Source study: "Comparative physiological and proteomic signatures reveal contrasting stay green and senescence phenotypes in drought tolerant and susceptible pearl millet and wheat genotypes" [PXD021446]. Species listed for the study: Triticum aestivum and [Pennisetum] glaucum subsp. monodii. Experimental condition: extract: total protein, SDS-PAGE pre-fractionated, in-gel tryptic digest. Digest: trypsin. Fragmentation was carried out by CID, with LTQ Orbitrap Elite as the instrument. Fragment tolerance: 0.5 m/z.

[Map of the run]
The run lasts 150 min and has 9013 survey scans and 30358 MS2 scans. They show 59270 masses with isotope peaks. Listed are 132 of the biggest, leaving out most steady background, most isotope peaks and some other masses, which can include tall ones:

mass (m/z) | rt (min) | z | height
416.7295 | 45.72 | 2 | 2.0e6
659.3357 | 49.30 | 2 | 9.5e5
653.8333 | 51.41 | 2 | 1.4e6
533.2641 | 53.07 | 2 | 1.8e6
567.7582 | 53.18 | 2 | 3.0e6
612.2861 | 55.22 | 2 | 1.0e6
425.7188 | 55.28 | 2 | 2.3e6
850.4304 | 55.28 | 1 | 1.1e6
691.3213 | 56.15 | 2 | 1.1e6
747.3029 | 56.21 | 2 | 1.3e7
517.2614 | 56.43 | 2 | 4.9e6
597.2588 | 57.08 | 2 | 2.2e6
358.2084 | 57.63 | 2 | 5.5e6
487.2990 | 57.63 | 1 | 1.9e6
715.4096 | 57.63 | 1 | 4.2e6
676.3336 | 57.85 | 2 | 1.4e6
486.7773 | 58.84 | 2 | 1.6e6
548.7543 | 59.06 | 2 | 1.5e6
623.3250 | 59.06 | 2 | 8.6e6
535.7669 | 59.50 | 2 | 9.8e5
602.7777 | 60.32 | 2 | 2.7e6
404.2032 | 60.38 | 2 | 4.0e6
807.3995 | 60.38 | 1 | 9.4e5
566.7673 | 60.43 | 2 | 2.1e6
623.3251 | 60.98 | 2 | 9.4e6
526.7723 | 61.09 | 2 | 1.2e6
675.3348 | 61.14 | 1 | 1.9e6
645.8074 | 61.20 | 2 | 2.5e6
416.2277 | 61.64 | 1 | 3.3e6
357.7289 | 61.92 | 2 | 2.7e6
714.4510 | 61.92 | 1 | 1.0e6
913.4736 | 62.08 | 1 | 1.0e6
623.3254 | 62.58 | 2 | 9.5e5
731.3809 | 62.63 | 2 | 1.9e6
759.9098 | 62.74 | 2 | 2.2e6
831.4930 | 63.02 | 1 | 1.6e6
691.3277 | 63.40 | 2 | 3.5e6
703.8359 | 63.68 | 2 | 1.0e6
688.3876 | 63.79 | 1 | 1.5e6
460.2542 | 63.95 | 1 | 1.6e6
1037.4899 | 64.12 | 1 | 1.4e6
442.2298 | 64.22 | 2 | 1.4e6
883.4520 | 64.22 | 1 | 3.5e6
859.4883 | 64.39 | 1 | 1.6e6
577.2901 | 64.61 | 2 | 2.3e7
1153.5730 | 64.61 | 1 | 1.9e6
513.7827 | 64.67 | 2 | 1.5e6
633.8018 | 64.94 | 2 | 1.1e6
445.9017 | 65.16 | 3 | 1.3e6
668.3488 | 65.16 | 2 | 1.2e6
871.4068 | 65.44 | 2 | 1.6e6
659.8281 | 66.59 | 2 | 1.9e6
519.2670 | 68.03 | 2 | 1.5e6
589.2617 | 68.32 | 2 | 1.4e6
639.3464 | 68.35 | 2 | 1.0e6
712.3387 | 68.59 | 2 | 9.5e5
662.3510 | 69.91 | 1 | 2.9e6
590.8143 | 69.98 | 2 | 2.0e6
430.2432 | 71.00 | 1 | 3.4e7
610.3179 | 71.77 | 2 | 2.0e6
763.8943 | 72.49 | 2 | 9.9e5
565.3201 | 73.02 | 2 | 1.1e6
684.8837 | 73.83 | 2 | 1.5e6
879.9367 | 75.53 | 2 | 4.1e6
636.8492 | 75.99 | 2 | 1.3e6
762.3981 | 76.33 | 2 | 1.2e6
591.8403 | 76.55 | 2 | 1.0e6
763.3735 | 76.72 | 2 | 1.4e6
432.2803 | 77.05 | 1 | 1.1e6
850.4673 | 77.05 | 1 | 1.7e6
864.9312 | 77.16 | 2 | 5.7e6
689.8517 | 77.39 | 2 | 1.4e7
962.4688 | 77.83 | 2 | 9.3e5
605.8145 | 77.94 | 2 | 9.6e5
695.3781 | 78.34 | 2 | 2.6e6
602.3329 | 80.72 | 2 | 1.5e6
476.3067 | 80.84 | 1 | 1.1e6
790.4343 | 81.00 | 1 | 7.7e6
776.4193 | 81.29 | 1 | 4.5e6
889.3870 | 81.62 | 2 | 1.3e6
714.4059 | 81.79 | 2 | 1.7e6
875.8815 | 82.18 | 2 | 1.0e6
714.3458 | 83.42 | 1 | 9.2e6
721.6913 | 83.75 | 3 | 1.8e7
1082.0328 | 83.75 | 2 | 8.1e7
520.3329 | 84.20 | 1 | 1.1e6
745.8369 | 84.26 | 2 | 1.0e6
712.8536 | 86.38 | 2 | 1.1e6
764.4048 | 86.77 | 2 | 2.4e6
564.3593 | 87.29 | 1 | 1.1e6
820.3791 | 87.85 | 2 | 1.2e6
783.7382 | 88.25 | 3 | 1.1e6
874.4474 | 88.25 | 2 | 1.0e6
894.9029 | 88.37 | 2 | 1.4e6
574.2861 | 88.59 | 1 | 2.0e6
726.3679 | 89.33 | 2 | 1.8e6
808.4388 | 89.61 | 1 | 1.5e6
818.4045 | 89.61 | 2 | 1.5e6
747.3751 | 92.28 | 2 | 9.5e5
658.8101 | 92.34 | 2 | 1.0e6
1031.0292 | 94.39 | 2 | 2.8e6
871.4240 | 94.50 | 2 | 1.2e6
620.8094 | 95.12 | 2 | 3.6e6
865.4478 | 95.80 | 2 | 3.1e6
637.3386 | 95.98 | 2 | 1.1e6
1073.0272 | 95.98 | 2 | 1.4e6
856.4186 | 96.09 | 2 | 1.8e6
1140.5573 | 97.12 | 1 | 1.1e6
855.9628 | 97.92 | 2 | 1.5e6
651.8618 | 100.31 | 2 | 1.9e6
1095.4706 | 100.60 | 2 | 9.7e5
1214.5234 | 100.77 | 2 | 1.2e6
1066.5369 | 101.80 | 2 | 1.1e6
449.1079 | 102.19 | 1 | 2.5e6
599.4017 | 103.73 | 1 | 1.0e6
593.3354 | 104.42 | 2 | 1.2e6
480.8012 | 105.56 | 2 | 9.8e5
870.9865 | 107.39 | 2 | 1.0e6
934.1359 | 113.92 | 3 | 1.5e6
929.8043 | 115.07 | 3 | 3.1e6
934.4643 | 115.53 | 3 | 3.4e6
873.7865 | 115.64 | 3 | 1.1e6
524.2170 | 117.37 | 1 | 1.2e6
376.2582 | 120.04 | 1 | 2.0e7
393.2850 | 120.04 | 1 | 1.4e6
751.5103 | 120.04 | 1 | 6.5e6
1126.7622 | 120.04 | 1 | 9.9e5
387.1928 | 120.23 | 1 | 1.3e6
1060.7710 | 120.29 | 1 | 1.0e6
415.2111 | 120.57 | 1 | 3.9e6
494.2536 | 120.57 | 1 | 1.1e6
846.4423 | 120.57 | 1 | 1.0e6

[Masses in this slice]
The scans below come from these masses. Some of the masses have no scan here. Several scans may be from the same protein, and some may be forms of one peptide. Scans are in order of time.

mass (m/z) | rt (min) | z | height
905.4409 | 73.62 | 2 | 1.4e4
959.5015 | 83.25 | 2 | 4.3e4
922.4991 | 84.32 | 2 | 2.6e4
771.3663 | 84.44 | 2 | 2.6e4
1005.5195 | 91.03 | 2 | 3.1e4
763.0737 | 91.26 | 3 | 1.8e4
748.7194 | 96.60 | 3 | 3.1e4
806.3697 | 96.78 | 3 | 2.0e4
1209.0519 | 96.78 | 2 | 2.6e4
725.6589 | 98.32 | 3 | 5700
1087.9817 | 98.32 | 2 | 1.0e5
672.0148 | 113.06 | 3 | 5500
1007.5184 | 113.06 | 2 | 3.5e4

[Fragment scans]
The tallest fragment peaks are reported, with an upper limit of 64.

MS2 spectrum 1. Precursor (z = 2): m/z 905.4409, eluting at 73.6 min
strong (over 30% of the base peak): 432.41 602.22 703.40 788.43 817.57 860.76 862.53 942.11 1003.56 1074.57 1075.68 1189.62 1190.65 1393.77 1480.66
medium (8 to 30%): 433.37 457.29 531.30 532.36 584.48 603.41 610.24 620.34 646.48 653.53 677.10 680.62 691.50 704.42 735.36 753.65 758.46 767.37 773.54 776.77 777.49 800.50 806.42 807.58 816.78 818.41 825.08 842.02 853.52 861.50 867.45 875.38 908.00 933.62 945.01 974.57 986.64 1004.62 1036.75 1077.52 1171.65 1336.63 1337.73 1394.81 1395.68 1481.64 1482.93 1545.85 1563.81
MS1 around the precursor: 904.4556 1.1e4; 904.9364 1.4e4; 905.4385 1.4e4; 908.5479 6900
Sequence: GTVASGFDADANGDVSVVK at M+1 [0.99]
Peak identities: y4 (432.41), y5 (531.30), b7-H2O (602.22), b7-H2O iso1 (603.41), b7 (620.34), y6 (646.48), y7 (703.40), y7 iso1 (704.42), b8 (735.36), b9-H2O (788.43), y8-NH3 (800.50), b9 (806.42), b9 iso1 (807.58), y8 (817.57), y8 iso1 (818.41), b11-H2O (974.57), y10 (1003.56), y10 iso1 (1004.62), y11 (1074.57), y11 iso1 (1075.68), y12-H2O (1171.65), y12 (1189.62), y12 iso1 (1190.65), y13 (1336.63), y13 iso1 (1337.73), y14 (1393.77), y14 iso1 (1394.81), y15 (1480.66), y15 iso1 (1481.64), b17-H2O (1545.85), b17 (1563.81)

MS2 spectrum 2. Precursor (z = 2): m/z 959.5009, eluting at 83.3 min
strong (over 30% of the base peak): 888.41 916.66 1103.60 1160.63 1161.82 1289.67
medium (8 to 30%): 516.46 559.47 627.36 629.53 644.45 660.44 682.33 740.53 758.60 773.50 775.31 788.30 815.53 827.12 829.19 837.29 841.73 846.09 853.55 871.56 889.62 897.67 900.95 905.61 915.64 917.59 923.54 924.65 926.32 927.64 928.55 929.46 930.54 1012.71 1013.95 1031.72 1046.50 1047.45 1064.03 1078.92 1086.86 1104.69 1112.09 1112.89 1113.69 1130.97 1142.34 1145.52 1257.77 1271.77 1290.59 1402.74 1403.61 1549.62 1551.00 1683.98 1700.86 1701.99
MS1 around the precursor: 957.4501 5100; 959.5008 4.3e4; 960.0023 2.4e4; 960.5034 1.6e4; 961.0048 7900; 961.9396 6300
Sequence: VIGVFLEGGSADENQAIAK [0.99]
Peak identities: b5 (516.46), y6-NH3 (627.36), b6 (629.53), y6 (644.45), b7-H2O (740.53), b7 (758.60), y7 (773.50), b8 (815.53), y17++ (853.55), y8 (888.41), y10 (1046.50), y10 iso1 (1047.45), y11 (1103.60), y11 iso1 (1104.69), b12 (1145.52), y12 (1160.63), y12 iso1 (1161.82), y13 (1289.67), y13 iso1 (1290.59), y14 (1402.74), y14 iso1 (1403.61), b17-NH3 (1683.98), b17 (1700.86), b17 iso1 (1701.99)

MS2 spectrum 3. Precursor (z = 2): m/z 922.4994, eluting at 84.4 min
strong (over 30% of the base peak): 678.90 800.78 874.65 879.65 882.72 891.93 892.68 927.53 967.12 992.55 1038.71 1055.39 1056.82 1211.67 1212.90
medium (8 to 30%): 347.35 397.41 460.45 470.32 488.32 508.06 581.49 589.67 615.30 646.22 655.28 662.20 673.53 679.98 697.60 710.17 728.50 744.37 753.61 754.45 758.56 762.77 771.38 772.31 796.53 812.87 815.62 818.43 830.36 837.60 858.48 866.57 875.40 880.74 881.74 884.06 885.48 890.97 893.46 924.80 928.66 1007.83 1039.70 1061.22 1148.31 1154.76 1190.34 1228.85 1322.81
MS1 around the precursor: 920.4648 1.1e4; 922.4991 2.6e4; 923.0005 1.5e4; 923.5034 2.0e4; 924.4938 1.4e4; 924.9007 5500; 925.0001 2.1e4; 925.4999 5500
Sequence: EFGK(carb)QGVQPGELAIISK [0.50] / (carb)-EFGKQGVQPGELAIISK [0.30] / anything else [0.20]
Peak identities, assuming the first: y3 (347.35), y4 (460.45), b4-NH3 (488.32), b5-H2O (615.30), b7-H2O (771.38), y8 (830.36), y9 (927.53), y9 iso1 (928.66), y10 (1055.39), y11 (1154.76), y12 (1211.67)

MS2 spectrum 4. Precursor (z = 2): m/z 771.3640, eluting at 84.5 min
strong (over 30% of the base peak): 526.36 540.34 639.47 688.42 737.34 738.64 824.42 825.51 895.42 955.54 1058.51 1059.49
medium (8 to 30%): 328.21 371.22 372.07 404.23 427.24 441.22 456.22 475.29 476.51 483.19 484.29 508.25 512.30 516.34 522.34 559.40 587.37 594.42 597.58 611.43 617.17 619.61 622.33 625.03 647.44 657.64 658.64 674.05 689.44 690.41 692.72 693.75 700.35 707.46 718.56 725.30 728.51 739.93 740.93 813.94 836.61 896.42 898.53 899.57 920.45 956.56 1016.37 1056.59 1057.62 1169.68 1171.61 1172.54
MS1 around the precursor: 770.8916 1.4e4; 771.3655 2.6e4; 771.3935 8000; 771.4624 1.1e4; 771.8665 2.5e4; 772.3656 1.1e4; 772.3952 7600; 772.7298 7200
Sequence: AGLEIYASDFANDR [0.99]
Peak identities: b4 (371.22), y3 (404.23), y4 (475.29), b5 (484.29), y5 (622.33), b6 (647.44), b7-H2O (700.35), y12++ (707.46), b7 (718.56), y6 (737.34), y7 (824.42), y7 iso1 (825.51), y8 (895.42), y8 iso1 (896.42), b9 (920.45), y9 (1058.51), y9 iso1 (1059.49), y10 (1171.61), y10 iso1 (1172.54)

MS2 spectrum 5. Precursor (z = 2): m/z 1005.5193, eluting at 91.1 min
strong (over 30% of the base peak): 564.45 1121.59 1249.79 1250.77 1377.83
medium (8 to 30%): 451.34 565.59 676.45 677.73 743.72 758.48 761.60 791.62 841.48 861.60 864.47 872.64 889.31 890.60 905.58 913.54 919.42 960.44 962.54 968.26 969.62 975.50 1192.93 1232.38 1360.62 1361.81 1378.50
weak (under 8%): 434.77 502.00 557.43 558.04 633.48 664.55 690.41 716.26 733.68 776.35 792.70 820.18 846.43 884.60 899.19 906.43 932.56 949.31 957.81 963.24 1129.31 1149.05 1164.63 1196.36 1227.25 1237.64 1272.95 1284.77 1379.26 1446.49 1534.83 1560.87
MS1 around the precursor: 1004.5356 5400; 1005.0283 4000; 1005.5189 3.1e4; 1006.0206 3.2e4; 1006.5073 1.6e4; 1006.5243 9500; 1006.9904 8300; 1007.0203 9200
Sequence: LTDFGVQGAESNNILYLR [0.99]
Peak identities: y3 (451.34), y4 (564.45), y4 iso1 (565.59), b6 (633.48), y5 (677.73), y14-H2O++ (758.48), b7 (761.60), y6 (791.62), y6 iso1 (792.70), y7 (905.58), y7 iso1 (906.43), y17++ (949.31), y9 (1121.59), y10 (1192.93), y11 (1249.79), y11 iso1 (1250.77), y12 (1377.83)

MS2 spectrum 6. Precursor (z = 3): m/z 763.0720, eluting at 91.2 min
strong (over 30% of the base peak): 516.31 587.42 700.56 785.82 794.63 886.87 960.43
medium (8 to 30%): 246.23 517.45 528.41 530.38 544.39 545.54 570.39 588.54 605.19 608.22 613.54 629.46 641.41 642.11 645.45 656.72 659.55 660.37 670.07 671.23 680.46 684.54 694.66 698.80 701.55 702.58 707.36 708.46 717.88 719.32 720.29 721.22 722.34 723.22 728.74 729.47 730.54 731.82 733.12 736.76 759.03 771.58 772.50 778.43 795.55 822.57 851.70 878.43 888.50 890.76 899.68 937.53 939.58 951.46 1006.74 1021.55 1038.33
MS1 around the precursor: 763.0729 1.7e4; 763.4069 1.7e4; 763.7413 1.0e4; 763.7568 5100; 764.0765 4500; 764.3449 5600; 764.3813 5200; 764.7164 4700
Sequence: VIGVFLEGGSADENQAIAK(carb)VAR [0.90]
Peak identities: y2 (246.23), y4 or b5 (516.31), y5-NH3 (570.39), y5 (587.42), y5 iso1 (588.54), b6 or y11++ (629.46), y6 (700.56), y6 iso1 (701.55), b15++ (759.03), y7 (771.58), y7 iso1 (772.50), b16-H2O++ (785.82), b16++ (794.63), y17++ or b18++ (886.87), y8 (899.68), y18++ (960.43), b20++ (1021.55), y20++ (1038.33)

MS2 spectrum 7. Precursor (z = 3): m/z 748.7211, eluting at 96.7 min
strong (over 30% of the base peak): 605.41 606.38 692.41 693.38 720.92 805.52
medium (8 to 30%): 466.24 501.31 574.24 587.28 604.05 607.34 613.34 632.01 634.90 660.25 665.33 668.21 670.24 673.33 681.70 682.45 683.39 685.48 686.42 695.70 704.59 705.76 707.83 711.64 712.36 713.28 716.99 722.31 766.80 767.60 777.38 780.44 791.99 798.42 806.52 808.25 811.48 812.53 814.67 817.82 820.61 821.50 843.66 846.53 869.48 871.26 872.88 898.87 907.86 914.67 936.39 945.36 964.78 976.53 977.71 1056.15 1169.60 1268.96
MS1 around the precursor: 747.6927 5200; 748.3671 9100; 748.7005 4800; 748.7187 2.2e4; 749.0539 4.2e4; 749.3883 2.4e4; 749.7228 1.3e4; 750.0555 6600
Sequence: ELIQQADAGEGGVK(carb)LSPWFR [0.90]
Peak identities: y4 (605.41), y4 iso1 (606.38), b13++ (634.90), b6 (683.39), y5 (692.41), y5 iso1 (693.38), b7-H2O (780.44), b7 (798.42), y6 (805.52), y6 iso1 (806.52), b16++ (820.61), b8 (869.48), y7 (976.53), y7 iso1 (977.71), b12 (1169.60)

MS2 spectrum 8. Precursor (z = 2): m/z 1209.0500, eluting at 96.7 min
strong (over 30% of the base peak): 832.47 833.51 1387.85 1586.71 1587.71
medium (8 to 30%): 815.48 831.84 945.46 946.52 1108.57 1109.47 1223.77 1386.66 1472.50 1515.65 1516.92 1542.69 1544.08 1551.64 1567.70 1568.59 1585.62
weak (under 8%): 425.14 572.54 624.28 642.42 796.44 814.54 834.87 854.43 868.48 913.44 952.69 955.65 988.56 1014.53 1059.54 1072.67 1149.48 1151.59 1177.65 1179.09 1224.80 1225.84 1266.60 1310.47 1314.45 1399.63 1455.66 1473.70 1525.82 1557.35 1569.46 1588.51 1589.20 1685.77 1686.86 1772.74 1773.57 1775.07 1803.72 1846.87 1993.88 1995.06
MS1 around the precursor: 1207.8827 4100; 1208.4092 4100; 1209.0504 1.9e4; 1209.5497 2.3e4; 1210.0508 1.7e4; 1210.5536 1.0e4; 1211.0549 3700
Sequence: AK(carb)ESGESVAEYDYLPYFYSR [0.55] / (carb)-AKESGESVAEYDYLPYFYSR [0.30] / anything else [0.15]
Peak identities, assuming the first: y3 (425.14), y6-NH3 (815.48), y6 (832.47), y6 iso1 (833.51), y7 (945.46), y8 (1108.57), y10 (1386.66), b13-NH3 (1455.66), b13 (1472.50), y11 (1515.65), b14-H2O (1567.70), b14-H2O iso1 (1568.59), b14 (1585.62), y12 (1586.71), y12 iso1 (1587.71), y13 (1685.77), y13 iso1 (1686.86), y14 (1772.74)

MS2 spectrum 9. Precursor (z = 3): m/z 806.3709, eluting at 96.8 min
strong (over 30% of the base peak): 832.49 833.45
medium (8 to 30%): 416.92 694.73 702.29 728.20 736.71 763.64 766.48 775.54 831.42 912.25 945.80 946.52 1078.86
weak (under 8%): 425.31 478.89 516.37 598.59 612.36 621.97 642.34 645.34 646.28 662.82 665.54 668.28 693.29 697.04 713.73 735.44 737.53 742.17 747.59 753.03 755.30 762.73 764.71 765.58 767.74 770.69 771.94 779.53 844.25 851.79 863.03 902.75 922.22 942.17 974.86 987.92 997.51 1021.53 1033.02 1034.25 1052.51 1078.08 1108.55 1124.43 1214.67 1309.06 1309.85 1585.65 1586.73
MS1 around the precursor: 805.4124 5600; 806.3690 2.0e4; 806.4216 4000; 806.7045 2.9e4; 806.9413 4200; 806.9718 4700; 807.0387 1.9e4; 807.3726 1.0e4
Sequence: AK(carb)ESGESVAEYDYLPYFYSR [0.50] / (carb)-AKESGESVAEYDYLPYFYSR [0.35] / anything else [0.15]
Peak identities, assuming the first: y3 (425.31), y9++ (612.36), b6 (645.34), b13-H2O++ or b13-NH3++ (728.20), y5 (735.44), b13++ (736.71), b8 (831.42), y6 (832.49), y6 iso1 (833.45), b18++ (1078.86), y8 (1108.55), b14 (1585.65)

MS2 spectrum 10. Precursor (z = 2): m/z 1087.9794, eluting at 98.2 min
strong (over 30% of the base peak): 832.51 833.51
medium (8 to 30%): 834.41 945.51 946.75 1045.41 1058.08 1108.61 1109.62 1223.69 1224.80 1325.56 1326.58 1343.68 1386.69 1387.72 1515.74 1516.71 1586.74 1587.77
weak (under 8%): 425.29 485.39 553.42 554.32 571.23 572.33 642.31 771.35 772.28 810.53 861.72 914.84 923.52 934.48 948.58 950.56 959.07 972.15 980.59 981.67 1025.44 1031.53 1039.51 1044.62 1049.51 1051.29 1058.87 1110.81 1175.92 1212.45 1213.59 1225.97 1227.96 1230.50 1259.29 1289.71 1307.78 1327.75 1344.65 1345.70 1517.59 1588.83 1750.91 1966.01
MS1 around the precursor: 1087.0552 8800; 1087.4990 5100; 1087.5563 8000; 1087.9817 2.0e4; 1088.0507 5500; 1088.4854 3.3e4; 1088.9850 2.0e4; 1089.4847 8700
Sequence: ESGESVAEYDYLPYFYSR [0.99]
Peak identities: y3 (425.29), b6-H2O (571.23), y4 (572.33), b7-H2O (642.31), b8-H2O (771.35), b8-H2O iso1 (772.28), y6 (832.51), y6 iso1 (833.51), b9-H2O (934.48), y7 (945.51), a10 (1039.51), b10-H2O (1049.51), y8 (1108.61), b11-H2O (1212.45), y9 (1223.69), y9 iso1 (1224.80), b11 (1230.50), b12-H2O (1325.56), b12-NH3 (1326.58), b12-NH3 iso1 (1327.75), b12 (1343.68), b12 iso1 (1344.65), y10 (1386.69), y10 iso1 (1387.72), y11 (1515.74), y11 iso1 (1516.71), y12 (1586.74), y12 iso1 (1587.77), b15 (1750.91)

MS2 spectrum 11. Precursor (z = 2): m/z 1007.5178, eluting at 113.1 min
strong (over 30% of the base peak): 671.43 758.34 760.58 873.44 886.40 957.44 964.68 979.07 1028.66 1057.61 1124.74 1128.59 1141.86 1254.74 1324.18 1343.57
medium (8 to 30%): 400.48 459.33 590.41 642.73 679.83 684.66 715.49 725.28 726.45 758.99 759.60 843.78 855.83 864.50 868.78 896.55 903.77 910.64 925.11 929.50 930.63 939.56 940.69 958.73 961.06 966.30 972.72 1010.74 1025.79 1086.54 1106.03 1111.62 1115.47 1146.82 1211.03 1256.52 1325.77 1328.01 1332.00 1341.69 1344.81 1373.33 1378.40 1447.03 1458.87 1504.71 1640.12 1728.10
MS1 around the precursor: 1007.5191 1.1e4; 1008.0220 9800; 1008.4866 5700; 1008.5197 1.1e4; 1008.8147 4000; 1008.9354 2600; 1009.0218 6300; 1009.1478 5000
Sequence: (ac)-M(ox)DITQILLAAQSPDGNLR [0.99]
Peak identities: y4 (459.33), y6 (671.43), y13++ (684.66), y7 (758.34), b6 (760.58), y16++ (855.83), b7 (873.44), y8 (886.40), y9-H2O (939.56), y9 (957.44), y10 (1028.66), b9 (1057.61), b10-NH3 (1111.62), b10 (1128.59), y11 (1141.86), y12 (1254.74), b11 (1256.52), b12-H2O (1325.77), b12 (1343.57)

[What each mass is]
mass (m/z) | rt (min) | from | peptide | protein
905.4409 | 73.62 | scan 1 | GTVASGFDADANGDVSVVK at M+1 | monodehydroascorbate reductase (NADH) (A0A3B6SCV3)
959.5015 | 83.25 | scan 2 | VIGVFLEGGSADENQAIAK | monodehydroascorbate reductase (NADH) (A0A3B6SCV3)
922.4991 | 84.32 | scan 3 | EFGK(carb)QGVQPGELAIISK (site uncertain) | monodehydroascorbate reductase (NADH) (A0A3B6SCV3)
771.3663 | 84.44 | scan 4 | AGLEIYASDFANDR | glycerophosphodiester phosphodiesterase (A0A3B6TI91)
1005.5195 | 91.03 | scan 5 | LTDFGVQGAESNNILYLR | monodehydroascorbate reductase (NADH) (A0A3B6SCV3)
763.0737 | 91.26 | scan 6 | VIGVFLEGGSADENQAIAK(carb)VAR | monodehydroascorbate reductase (NADH) (A0A3B6SCV3)
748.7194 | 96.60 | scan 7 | ELIQQADAGEGGVK(carb)LSPWFR | a variant or close relative of isopentenyl-diphosphate Delta-isomerase (A0A9R1J8Q3)
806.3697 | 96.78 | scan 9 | AK(carb)ESGESVAEYDYLPYFYSR (site uncertain) | monodehydroascorbate reductase (NADH) (A0A3B6SCV3)
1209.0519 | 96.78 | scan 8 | AK(carb)ESGESVAEYDYLPYFYSR (site uncertain) | monodehydroascorbate reductase (NADH) (A0A3B6SCV3)
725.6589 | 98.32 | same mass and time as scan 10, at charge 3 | ESGESVAEYDYLPYFYSR | monodehydroascorbate reductase (NADH) (A0A3B6SCV3)
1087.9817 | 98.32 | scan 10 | ESGESVAEYDYLPYFYSR | monodehydroascorbate reductase (NADH) (A0A3B6SCV3)
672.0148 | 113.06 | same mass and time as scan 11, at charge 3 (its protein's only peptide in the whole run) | (ac)-M(ox)DITQILLAAQSPDGNLR | Importin N-terminal domain-containing protein (A0A3B5ZP28) (rests on one peptide)
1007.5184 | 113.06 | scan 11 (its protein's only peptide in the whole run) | (ac)-M(ox)DITQILLAAQSPDGNLR | Importin N-terminal domain-containing protein (A0A3B5ZP28) (rests on one peptide)

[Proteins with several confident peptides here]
- Scans 1, 2, 3, 5, 6, 8, 9 and 10: 7 peptides of monodehydroascorbate reductase (NADH) (LOC123158891, A0A3B6SCV3, Triticum aestivum). These scans cover residues 24-40, 147-164, 243-261, 349-368 and 409-430 of its 452 residues.